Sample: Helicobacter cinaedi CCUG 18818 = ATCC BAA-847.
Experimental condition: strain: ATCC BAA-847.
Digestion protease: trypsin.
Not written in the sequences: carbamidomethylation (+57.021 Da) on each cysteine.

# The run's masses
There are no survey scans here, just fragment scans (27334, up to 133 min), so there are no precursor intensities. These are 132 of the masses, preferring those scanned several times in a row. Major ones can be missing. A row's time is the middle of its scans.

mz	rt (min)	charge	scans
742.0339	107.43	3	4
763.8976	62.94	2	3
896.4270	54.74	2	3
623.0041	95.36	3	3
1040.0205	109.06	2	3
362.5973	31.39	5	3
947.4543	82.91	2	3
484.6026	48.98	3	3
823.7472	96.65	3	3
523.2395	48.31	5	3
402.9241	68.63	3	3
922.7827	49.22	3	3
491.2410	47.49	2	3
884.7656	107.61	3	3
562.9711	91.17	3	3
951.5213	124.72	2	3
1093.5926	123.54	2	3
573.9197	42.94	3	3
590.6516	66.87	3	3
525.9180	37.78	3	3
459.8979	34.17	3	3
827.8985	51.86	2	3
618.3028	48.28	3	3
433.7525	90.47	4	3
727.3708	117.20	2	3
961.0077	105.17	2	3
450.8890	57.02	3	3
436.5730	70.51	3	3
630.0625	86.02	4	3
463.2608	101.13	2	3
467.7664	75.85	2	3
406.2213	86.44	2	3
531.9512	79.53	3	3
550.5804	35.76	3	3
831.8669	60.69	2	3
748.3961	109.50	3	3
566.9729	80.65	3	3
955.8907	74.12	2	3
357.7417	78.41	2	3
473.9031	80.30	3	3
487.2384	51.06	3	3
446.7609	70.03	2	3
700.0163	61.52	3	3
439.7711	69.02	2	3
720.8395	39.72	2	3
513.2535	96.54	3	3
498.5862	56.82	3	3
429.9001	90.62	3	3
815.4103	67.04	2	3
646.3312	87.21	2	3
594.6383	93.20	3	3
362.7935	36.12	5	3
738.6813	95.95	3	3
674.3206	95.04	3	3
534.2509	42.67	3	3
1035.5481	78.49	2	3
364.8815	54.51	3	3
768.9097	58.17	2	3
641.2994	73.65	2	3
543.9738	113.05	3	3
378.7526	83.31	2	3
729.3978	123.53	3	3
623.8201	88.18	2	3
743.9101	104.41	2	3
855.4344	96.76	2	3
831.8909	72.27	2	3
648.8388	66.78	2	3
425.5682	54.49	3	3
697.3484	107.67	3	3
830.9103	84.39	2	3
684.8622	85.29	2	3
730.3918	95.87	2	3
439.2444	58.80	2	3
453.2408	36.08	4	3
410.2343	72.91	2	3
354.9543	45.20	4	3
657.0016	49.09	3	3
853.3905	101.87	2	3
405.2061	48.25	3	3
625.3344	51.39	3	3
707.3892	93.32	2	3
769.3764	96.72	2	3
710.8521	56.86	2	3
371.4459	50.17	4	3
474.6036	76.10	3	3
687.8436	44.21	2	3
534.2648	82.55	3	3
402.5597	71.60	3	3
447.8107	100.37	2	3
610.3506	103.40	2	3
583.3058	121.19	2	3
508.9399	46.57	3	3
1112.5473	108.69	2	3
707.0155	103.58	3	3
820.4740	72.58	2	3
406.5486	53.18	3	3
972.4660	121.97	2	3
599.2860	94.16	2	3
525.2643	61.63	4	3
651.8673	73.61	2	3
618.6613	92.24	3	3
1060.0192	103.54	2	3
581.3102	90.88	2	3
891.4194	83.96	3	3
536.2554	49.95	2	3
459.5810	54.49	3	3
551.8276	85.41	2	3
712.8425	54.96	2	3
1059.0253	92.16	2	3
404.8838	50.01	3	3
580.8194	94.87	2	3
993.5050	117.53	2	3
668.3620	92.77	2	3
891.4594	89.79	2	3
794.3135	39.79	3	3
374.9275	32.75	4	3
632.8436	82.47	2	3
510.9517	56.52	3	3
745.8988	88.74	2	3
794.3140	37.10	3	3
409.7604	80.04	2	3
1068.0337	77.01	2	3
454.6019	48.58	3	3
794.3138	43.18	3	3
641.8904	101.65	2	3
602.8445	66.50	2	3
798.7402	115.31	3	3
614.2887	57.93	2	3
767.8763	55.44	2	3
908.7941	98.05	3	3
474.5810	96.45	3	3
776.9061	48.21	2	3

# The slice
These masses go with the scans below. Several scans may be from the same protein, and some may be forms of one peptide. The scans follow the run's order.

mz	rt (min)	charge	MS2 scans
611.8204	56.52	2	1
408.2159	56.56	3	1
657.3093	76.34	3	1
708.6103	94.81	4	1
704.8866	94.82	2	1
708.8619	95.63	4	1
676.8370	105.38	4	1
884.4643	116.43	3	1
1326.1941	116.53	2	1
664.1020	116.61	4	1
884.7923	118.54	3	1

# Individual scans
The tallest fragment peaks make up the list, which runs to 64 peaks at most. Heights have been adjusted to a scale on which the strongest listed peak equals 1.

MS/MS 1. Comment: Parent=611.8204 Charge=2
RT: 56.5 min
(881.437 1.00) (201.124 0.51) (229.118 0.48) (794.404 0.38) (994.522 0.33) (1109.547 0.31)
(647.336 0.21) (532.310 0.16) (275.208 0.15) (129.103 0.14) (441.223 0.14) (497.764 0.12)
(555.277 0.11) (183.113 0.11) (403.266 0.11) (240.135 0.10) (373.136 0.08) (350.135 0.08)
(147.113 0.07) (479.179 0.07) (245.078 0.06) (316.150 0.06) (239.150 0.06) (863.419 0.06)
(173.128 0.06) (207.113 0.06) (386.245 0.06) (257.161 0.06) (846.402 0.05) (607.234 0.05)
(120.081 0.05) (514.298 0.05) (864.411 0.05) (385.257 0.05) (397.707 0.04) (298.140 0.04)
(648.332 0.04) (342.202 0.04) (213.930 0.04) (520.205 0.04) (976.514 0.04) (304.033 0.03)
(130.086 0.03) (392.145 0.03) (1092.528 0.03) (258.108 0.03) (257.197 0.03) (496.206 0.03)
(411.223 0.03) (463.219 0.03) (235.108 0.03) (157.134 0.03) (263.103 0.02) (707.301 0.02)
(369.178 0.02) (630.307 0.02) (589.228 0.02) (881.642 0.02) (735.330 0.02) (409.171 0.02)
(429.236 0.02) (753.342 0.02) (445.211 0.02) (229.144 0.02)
Identified fragments: 120.081 -> immonium F, 129.103 -> y1-H2O, 130.086 -> y1-NH3, 147.113 -> y1, 201.124 -> a2, 207.113 -> internal SF-CO, 229.118 -> b2, 235.108 -> internal SF, 245.078 -> internal DE, 257.161 -> internal QK, 257.197 -> y2-H2O, 258.108 -> internal EQ, 263.103 -> internal FD, 275.208 -> y2, 298.140 -> internal DIS-H2O, 316.150 -> internal DIS, 342.202 -> b3, 350.135 -> internal SFD, 373.136 -> internal DEQ, 385.257 -> y3-H2O, 392.145 -> internal FDE, 397.707 -> y6 2+, 403.266 -> y3, 411.223 -> b4-H2O, 429.236 -> b4, 441.223 -> y7 2+, 463.219 -> internal DISF, 479.179 -> internal SFDE, 497.764 -> y8 2+, 514.298 -> y4-H2O, 520.205 -> internal FDEQ, 532.310 -> y4, 555.277 -> y9 2+, 630.307 -> y5-NH3, 647.336 -> y5, 794.404 -> y6, 863.419 -> y7-H2O, 864.411 -> y7-NH3, 881.437 -> y7, 976.514 -> y8-H2O, 994.522 -> y8, 1092.528 -> y9-NH3, 1109.547 -> y9
Assignment: IDISFDEQKK, probability 99%
From: Chaperone protein HtpG (htpG, A0AAI8MM16)

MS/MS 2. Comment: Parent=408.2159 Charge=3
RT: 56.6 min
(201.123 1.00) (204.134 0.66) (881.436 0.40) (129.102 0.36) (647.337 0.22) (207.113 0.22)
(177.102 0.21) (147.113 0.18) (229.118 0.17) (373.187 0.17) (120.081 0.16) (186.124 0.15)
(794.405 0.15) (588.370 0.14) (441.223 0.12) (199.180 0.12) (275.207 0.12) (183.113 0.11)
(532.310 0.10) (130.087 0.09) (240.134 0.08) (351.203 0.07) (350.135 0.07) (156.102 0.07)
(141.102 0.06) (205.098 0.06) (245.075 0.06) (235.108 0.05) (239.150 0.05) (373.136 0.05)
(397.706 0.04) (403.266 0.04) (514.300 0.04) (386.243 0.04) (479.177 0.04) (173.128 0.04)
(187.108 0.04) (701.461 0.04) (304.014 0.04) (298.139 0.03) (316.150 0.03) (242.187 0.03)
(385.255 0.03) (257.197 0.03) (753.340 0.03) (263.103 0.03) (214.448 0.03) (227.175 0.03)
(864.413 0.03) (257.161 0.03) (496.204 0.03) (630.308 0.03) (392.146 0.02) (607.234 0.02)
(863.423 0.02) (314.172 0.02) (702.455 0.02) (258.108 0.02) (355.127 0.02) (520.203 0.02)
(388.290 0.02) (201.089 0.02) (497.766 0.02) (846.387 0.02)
Same neutral mass as scan 1, at another charge and at about the same time. Shared peaks include scan 1's y3, y4, y5, y6, y6 2+, y7, y7 2+ and y8 2+.
Identified fragments: 120.081 -> immonium F, 129.102 -> y1-H2O, 130.087 -> y1-NH3, 147.113 -> y1, 201.123 -> a2, 207.113 -> internal SF-CO, 229.118 -> b2, 235.108 -> internal SF, 245.075 -> internal DE, 257.161 -> internal QK, 257.197 -> y2-H2O, 258.108 -> internal EQ, 263.103 -> internal FD, 275.207 -> y2, 298.139 -> internal DIS-H2O, 316.150 -> internal DIS, 350.135 -> internal SFD, 355.127 -> internal DEQ-H2O, 373.136 -> internal DEQ, 385.255 -> y3-H2O, 386.243 -> y3-NH3, 392.146 -> internal FDE, 397.706 -> y6 2+, 403.266 -> y3, 441.223 -> y7 2+, 479.177 -> internal SFDE, 497.766 -> y8 2+, 514.300 -> y4-H2O, 520.203 -> internal FDEQ, 532.310 -> y4, 630.308 -> y5-NH3, 647.337 -> y5, 794.405 -> y6, 863.423 -> y7-H2O, 864.413 -> y7-NH3, 881.436 -> y7
Assignment: IDISFDEQKK, probability 99%
From: Chaperone protein HtpG (htpG, A0AAI8MM16)

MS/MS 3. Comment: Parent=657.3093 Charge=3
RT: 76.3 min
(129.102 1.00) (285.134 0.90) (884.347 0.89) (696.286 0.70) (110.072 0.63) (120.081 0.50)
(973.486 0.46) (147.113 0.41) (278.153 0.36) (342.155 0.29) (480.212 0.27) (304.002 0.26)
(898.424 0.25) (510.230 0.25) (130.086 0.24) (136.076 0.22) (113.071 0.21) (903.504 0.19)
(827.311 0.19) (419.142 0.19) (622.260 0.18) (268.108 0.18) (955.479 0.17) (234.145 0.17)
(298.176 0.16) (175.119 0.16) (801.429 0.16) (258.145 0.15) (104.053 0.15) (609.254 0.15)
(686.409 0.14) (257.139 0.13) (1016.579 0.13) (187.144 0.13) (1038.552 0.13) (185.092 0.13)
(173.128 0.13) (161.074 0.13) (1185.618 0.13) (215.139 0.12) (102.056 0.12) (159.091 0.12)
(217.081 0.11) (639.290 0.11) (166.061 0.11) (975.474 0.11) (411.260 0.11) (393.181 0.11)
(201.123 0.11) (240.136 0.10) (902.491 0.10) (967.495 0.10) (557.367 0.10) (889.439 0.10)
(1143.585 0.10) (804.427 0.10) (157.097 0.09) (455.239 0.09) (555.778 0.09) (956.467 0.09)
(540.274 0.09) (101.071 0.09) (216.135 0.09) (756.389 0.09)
Identified fragments: 102.056 -> immonium E, 104.053 -> immonium M, 129.102 -> y1-H2O, 130.086 -> y1-NH3, 147.113 -> y1, 278.153 -> y2, 393.181 -> y3, 419.142 -> internal SESD, 480.212 -> y4, 557.367 -> b5, 609.254 -> y5, 686.409 -> b6, 696.286 -> y6, 801.429 -> b7, 884.347 -> y8, 955.479 -> b9-H2O, 973.486 -> b9, 1143.585 -> b11
Assignment: KTLTIEDN[Deamidated]GIGMSESDMK, probability 90%
From: Chaperone protein HtpG (htpG, A0AAI8MM16)

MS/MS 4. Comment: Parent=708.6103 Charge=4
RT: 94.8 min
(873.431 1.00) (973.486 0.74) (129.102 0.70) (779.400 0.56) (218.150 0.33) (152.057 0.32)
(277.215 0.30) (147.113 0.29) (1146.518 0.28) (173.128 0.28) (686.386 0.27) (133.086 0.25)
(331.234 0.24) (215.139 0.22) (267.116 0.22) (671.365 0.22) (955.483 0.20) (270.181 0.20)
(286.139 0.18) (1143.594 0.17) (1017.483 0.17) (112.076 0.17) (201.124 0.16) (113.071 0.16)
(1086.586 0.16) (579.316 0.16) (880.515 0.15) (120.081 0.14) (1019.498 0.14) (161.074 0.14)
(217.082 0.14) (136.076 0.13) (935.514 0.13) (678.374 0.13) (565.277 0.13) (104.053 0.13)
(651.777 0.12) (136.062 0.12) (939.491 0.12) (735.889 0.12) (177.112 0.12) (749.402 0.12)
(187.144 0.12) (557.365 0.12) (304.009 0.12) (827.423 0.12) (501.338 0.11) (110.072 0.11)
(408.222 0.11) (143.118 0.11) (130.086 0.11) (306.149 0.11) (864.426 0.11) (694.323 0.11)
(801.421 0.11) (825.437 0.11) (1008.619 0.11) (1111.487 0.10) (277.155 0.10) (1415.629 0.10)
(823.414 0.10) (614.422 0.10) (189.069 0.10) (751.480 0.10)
Against scan 3, this peptide measures about 861.51 Da heavier. Shared peaks include scan 3's b5, b9, b11 and y1.
Identified fragments: 104.053 -> immonium M, 110.072 -> immonium H, 129.102 -> y1-H2O, 130.086 -> y1-NH3, 147.113 -> y1, 161.074 -> internal GM-CO, 187.144 -> internal TL-CO, 189.069 -> internal GM, 201.124 -> y2-NH3, 215.139 -> internal TL, 217.082 -> internal SE, 218.150 -> y2, 270.181 -> b5-H2O 2+, 286.139 -> internal N[Deamidated]GI, 331.234 -> y3, 501.338 -> y5, 557.365 -> b5, 614.422 -> y6, 671.365 -> y12 2+, 694.323 -> b19 3+, 735.889 -> y13 2+, 751.480 -> y7, 779.400 -> y14 2+, 864.426 -> y16-H2O 2+, 873.431 -> y16 2+, 880.515 -> y8, 955.483 -> b9-H2O, 973.486 -> b9, 1008.619 -> y9, 1143.594 -> b11
Assignment: KTLTIEDN[Deamidated]GIGMSESDMKEHLGIIAK, probability 95%
From: Chaperone protein HtpG (htpG, A0AAI8MM16)

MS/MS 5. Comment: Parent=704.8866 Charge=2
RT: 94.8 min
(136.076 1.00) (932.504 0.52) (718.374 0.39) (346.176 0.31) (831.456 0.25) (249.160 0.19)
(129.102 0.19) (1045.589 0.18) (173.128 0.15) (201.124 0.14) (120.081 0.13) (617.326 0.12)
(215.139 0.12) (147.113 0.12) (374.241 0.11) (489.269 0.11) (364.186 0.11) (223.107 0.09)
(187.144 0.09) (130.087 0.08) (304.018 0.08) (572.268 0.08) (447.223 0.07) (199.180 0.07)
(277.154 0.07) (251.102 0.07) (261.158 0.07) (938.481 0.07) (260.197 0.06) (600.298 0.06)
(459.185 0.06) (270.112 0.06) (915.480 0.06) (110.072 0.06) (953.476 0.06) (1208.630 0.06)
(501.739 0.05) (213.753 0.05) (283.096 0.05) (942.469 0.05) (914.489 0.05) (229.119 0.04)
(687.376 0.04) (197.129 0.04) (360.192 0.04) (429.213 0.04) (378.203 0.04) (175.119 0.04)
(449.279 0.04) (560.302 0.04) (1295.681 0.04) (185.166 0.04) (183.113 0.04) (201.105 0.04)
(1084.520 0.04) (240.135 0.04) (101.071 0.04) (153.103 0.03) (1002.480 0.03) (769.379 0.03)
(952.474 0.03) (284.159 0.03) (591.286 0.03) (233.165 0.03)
Identified fragments: 101.071 -> immonium Q, 129.102 -> y1-H2O, 130.087 -> y1-NH3, 136.076 -> immonium Y, 147.113 -> y1, 173.128 -> a2, 183.113 -> b2-H2O, 187.144 -> internal LT-CO, 197.129 -> internal LT-H2O, 201.124 -> b2, 215.139 -> internal LT, 223.107 -> internal SY-CO, 249.160 -> internal YL-CO, 251.102 -> internal SY, 260.197 -> y2, 277.154 -> internal YL, 346.176 -> b3-H2O, 360.192 -> internal YLT-H2O, 364.186 -> b3, 374.241 -> y3, 378.203 -> internal YLT, 459.185 -> internal TQDN, 489.269 -> y4, 560.302 -> b5-H2O, 600.298 -> y5-NH3, 617.326 -> y5, 718.374 -> y6, 831.456 -> y7, 914.489 -> y8-H2O, 915.480 -> y8-NH3, 932.504 -> y8, 1045.589 -> y9, 1295.681 -> y11
Assignment: LSYLTLTQDNLK, probability 99%
From: Chaperone protein HtpG (htpG, A0AAI8MM16)

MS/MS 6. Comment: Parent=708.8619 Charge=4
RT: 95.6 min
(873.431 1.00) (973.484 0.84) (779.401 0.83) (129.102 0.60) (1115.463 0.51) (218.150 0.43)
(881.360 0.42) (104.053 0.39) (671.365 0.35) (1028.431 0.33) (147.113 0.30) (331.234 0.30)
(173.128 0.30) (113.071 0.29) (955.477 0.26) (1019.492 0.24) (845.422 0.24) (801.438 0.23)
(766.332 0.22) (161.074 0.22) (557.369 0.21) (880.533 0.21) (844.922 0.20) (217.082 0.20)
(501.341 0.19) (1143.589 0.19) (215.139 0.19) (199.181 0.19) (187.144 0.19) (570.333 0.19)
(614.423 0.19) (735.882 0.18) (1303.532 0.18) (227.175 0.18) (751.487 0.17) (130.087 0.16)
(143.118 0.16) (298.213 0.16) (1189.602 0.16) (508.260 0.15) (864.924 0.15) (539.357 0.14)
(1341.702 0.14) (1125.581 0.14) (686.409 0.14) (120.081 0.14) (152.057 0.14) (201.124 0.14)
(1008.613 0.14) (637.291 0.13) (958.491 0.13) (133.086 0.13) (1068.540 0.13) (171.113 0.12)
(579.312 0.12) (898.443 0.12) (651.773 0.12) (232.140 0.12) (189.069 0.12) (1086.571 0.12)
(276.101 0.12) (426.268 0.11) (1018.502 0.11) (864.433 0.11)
Identified fragments: 104.053 -> immonium M, 129.102 -> y1-H2O, 130.087 -> y1-NH3, 143.118 -> internal GI-CO, 147.113 -> y1, 161.074 -> internal GM-CO, 171.113 -> internal GI, 187.144 -> internal TL-CO, 189.069 -> internal GM, 199.181 -> internal II-CO, 201.124 -> y2-NH3, 215.139 -> internal TL, 217.082 -> internal SE, 218.150 -> y2, 227.175 -> internal II, 276.101 -> internal GMS, 298.213 -> internal IIA, 331.234 -> y3, 426.268 -> b4-H2O, 501.341 -> y5, 539.357 -> b5-H2O, 557.369 -> b5, 570.333 -> y10 2+, 614.423 -> y6, 671.365 -> y12 2+, 686.409 -> b6, 735.882 -> y13 2+, 751.487 -> y7, 779.401 -> y14 2+, 801.438 -> b7, 844.922 -> y15 2+, 845.422 -> y15 2+ isotope, 864.433 -> y16-H2O 2+, 864.924 -> y16-NH3 2+, 873.431 -> y16 2+, 880.533 -> y8, 898.443 -> b8-H2O, 955.477 -> b9-H2O, 958.491 -> y18 2+, 973.484 -> b9, 1008.613 -> y9, 1086.571 -> b10, 1125.581 -> b11-H2O, 1143.589 -> b11
Assignment: KTLTIEDN[Deamidated]GIGMSESDMKEHLGIIAK selected as M+1, probability 90%
From: Chaperone protein HtpG (htpG, A0AAI8MM16)

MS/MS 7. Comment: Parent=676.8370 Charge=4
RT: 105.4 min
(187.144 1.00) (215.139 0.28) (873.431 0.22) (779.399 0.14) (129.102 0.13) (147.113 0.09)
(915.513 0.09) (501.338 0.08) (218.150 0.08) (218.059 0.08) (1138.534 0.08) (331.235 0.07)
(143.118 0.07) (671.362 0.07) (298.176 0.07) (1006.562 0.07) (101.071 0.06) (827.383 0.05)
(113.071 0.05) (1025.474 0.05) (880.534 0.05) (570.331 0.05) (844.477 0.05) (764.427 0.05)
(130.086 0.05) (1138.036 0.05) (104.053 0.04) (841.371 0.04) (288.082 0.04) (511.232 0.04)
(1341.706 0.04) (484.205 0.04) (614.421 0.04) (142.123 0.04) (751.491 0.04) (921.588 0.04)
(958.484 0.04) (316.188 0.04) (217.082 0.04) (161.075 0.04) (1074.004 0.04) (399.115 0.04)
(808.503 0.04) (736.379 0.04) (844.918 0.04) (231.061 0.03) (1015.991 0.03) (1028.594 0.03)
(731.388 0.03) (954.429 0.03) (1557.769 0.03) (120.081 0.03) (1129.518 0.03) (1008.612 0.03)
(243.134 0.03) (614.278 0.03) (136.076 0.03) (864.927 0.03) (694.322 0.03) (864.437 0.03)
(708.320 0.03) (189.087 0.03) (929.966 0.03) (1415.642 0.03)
Identified fragments: 104.053 -> immonium M, 129.102 -> y1-H2O, 130.086 -> y1-NH3, 147.113 -> y1, 187.144 -> a2, 189.087 -> internal SE-CO, 215.139 -> b2, 217.082 -> internal SE, 218.150 -> y2, 231.061 -> internal DN[Deamidated], 243.134 -> internal IE, 288.082 -> internal DN[Deamidated]G, 298.176 -> b3-H2O, 316.188 -> b3, 331.235 -> y3, 501.338 -> y5, 570.331 -> y10 2+, 614.421 -> y6, 671.362 -> y12 2+, 751.491 -> y7, 779.399 -> y14 2+, 827.383 -> b8-H2O, 844.918 -> y15 2+, 864.437 -> y16-H2O 2+, 864.927 -> y16-NH3 2+, 873.431 -> y16 2+, 880.534 -> y8, 929.966 -> y17 2+, 958.484 -> b9, 1008.612 -> y9, 1015.991 -> y19 2+, 1129.518 -> b11-NH3, 1138.036 -> y21 2+, 1138.534 -> y21 2+ isotope, 1341.706 -> y12, 1557.769 -> y14
Assignment: TLTIEDN[Deamidated]GIGMSESDMKEHLGIIAK selected as M+1, probability 90%
From: Chaperone protein HtpG (htpG, A0AAI8MM16)

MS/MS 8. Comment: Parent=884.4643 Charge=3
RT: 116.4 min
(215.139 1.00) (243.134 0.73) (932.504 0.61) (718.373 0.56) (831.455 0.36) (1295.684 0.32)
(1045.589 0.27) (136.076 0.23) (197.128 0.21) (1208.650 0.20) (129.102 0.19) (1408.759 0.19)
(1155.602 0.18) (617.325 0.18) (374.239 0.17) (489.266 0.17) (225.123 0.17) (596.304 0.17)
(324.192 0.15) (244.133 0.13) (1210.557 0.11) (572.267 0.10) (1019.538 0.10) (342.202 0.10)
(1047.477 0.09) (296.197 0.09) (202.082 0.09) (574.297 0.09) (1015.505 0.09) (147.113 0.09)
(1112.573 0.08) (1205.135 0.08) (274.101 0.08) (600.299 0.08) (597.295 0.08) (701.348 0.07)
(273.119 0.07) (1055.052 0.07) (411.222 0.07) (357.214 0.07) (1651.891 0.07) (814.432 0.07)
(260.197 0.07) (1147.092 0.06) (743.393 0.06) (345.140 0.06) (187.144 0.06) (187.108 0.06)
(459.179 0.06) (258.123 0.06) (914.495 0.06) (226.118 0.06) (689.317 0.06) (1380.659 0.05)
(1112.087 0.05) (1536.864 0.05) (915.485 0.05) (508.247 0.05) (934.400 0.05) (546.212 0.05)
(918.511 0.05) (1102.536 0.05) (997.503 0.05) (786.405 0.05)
Compared with scan 5, this peptide measures about 1242.61 Da heavier. Recurring here: that scan's y3, y4, y5, y6, y7, y8, y9 and y11.
Identified fragments: 129.102 -> y1-H2O, 136.076 -> immonium Y, 147.113 -> y1, 187.108 -> internal VS, 202.082 -> internal SN, 215.139 -> a2, 225.123 -> b2-H2O, 243.134 -> b2, 260.197 -> y2, 273.119 -> internal SNA, 274.101 -> internal ASD, 324.192 -> b3-H2O, 342.202 -> b3, 345.140 -> internal TQD, 357.214 -> y3-NH3, 374.239 -> y3, 411.222 -> b4-H2O, 489.266 -> y4, 596.304 -> b6-H2O, 600.299 -> y5-NH3, 617.325 -> y5, 701.348 -> b7, 718.373 -> y6, 814.432 -> y7-NH3, 831.455 -> y7, 914.495 -> y8-H2O, 915.485 -> y8-NH3, 918.511 -> y16 2+, 932.504 -> y8, 1019.538 -> y18 2+, 1045.589 -> y9, 1055.052 -> y19 2+, 1112.087 -> y20 2+, 1155.602 -> y21 2+, 1205.135 -> y22 2+, 1208.650 -> y10, 1295.684 -> y11, 1408.759 -> y12, 1536.864 -> y13, 1651.891 -> y14
Assignment: ELVSNASDALDKLSYLTLTQDNLK, probability 99%
From: Chaperone protein HtpG (htpG, A0AAI8MM16)

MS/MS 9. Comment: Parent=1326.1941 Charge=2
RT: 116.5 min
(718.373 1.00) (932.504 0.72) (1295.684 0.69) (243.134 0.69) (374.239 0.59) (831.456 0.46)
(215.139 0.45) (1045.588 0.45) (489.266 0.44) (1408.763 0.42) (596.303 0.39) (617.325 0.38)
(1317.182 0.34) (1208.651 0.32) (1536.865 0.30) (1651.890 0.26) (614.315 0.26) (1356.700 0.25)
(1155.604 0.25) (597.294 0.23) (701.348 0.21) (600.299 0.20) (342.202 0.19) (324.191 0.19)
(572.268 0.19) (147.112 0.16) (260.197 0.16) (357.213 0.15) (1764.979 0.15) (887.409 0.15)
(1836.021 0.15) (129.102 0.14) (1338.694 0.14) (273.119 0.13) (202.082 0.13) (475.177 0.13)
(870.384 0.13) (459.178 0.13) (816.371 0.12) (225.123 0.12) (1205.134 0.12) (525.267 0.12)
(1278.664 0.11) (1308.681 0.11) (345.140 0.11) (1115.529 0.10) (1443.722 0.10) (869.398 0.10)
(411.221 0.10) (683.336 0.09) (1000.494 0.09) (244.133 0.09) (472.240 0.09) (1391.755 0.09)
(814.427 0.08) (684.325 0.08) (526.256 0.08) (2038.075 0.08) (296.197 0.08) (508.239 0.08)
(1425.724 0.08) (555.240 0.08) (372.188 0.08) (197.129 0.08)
The same neutral mass as scan 8, in a different charge state and at about the same time. The peaks in common include that scan's y9, y10, y11, y12, y13, y14, y21 2+ and y22 2+.
Identified fragments: 129.102 -> y1-H2O, 147.112 -> y1, 202.082 -> internal SN, 215.139 -> a2, 225.123 -> b2-H2O, 243.134 -> b2, 260.197 -> y2, 273.119 -> internal SNA, 324.191 -> b3-H2O, 342.202 -> b3, 345.140 -> internal TQD, 357.213 -> y3-NH3, 372.188 -> internal VSNA, 374.239 -> y3, 411.221 -> b4-H2O, 472.240 -> y4-NH3, 489.266 -> y4, 525.267 -> b5-H2O, 596.303 -> b6-H2O, 597.294 -> b6-NH3, 600.299 -> y5-NH3, 614.315 -> b6, 617.325 -> y5, 683.336 -> b7-H2O, 684.325 -> b7-NH3, 701.348 -> b7, 718.373 -> y6, 814.427 -> y7-NH3, 816.371 -> b8, 831.456 -> y7, 869.398 -> b9-H2O, 870.384 -> b9-NH3, 887.409 -> b9, 932.504 -> y8, 1000.494 -> b10, 1045.588 -> y9, 1115.529 -> b11, 1155.604 -> y21 2+, 1205.134 -> y22 2+, 1208.651 -> y10, 1278.664 -> y11-NH3, 1295.684 -> y11, 1317.182 -> p-H2O 2+, 1338.694 -> b13-H2O, 1356.700 -> b13, 1408.763 -> y12, 1425.724 -> b14-H2O, 1443.722 -> b14, 1536.865 -> y13, 1651.890 -> y14, 1764.979 -> y15, 1836.021 -> y16, 2038.075 -> y18
Assignment: ELVSNASDALDKLSYLTLTQDNLK, probability 99%
From: Chaperone protein HtpG (htpG, A0AAI8MM16)

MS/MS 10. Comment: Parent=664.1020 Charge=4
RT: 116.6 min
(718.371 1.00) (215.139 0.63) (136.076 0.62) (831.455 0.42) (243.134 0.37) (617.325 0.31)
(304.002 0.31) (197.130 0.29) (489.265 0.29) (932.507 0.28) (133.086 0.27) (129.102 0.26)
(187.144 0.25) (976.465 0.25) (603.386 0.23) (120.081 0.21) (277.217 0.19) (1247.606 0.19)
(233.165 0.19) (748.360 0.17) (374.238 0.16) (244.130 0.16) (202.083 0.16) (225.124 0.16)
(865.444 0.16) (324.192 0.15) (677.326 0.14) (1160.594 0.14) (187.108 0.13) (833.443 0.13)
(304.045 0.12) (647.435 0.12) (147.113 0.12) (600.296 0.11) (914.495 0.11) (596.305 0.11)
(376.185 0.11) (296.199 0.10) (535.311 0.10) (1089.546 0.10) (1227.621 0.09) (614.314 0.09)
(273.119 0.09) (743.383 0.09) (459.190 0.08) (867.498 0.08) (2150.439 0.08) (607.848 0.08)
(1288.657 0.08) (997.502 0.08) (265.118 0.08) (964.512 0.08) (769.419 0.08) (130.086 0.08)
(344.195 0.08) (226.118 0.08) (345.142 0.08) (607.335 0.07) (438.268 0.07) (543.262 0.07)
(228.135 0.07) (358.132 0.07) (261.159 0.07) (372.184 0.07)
Identified fragments: 129.102 -> y1-H2O, 130.086 -> y1-NH3, 136.076 -> immonium Y, 147.113 -> y1, 187.108 -> internal VS, 202.083 -> internal SN, 215.139 -> a2, 225.124 -> b2-H2O, 228.135 -> internal NL, 243.134 -> b2, 244.130 -> internal DK, 273.119 -> internal SNA, 324.192 -> b3-H2O, 345.142 -> internal TQD, 358.132 -> internal QDN, 374.238 -> y3, 489.265 -> y4, 596.305 -> b6-H2O, 600.296 -> y5-NH3, 614.314 -> b6, 617.325 -> y5, 718.371 -> y6, 831.455 -> y7, 914.495 -> y8-H2O, 932.507 -> y8
Assignment: ELVSNASDALDKLSYLTLTQDNLK selected as M+2, probability 90%
From: Chaperone protein HtpG (htpG, A0AAI8MM16)

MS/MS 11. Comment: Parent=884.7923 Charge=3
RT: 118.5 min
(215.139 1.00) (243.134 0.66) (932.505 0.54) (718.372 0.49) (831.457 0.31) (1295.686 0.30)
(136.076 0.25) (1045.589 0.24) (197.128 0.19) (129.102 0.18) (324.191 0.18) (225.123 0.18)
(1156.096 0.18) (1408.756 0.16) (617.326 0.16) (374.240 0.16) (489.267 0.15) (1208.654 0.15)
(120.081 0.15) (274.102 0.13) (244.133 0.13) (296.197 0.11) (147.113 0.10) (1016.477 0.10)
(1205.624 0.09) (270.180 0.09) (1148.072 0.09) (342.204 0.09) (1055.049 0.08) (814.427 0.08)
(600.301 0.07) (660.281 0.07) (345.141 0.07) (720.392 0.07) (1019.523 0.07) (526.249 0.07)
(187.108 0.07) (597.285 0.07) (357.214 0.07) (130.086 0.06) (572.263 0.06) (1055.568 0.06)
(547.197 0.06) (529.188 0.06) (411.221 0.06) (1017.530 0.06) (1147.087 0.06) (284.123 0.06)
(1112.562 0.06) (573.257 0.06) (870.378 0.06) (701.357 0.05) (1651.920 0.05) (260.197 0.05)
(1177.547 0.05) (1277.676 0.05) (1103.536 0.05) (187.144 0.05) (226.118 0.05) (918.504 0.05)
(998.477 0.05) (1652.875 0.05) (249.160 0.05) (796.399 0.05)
Relative to scan 9, this peptide measures about 0.98 Da heavier. Shared peaks include scan 9's y5, y6, y7, y8, y9, y10, y11 and y12. Moved by the same mass, divided by the ion's charge: scan 9's y21 2+ to 1156.096, y22 2+ to 1205.624.
Identified fragments: 129.102 -> y1-H2O, 130.086 -> y1-NH3, 136.076 -> immonium Y, 147.113 -> y1, 187.108 -> internal VS, 215.139 -> a2, 225.123 -> b2-H2O, 243.134 -> b2, 260.197 -> y2, 274.102 -> internal SN[Deamidated]A, 324.191 -> b3-H2O, 342.204 -> b3, 345.141 -> internal TQD, 357.214 -> y3-NH3, 374.240 -> y3, 411.221 -> b4-H2O, 489.267 -> y4, 526.249 -> b5-H2O, 597.285 -> b6-H2O, 600.301 -> y5-NH3, 617.326 -> y5, 718.372 -> y6, 814.427 -> y7-NH3, 831.457 -> y7, 870.378 -> b9-H2O, 918.504 -> y16 2+, 932.505 -> y8, 1045.589 -> y9, 1055.049 -> y19 2+, 1112.562 -> y20 2+, 1147.087 -> y21-H2O 2+, 1156.096 -> y21 2+, 1205.624 -> y22 2+, 1208.654 -> y10, 1277.676 -> y11-H2O, 1295.686 -> y11, 1408.756 -> y12
Assignment: ELVSN[Deamidated]ASDALDKLSYLTLTQDNLK, probability 99%
From: Chaperone protein HtpG (htpG, A0AAI8MM16)

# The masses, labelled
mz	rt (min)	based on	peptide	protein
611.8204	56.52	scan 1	IDISFDEQKK	htpG
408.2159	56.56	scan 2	IDISFDEQKK	htpG
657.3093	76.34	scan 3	KTLTIEDN[Deamidated]GIGMSESDMK	htpG
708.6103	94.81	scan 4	KTLTIEDN[Deamidated]GIGMSESDMKEHLGIIAK	htpG
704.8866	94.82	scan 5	LSYLTLTQDNLK	htpG
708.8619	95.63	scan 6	KTLTIEDN[Deamidated]GIGMSESDMKEHLGIIAK selected as M+1	htpG
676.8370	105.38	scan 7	TLTIEDN[Deamidated]GIGMSESDMKEHLGIIAK selected as M+1	htpG
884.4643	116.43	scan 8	ELVSNASDALDKLSYLTLTQDNLK	htpG
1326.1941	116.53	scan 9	ELVSNASDALDKLSYLTLTQDNLK	htpG
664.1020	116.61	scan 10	ELVSNASDALDKLSYLTLTQDNLK selected as M+2	htpG
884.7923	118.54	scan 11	ELVSN[Deamidated]ASDALDKLSYLTLTQDNLK	htpG

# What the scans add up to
- Scans 1, 2, 3, 4, 5, 6, 7, 8, 9, 10 and 11: 6 peptides of Chaperone protein HtpG (htpG, A0AAI8MM16). These scans cover residues 32-55 and 63-97 of its 623 residues.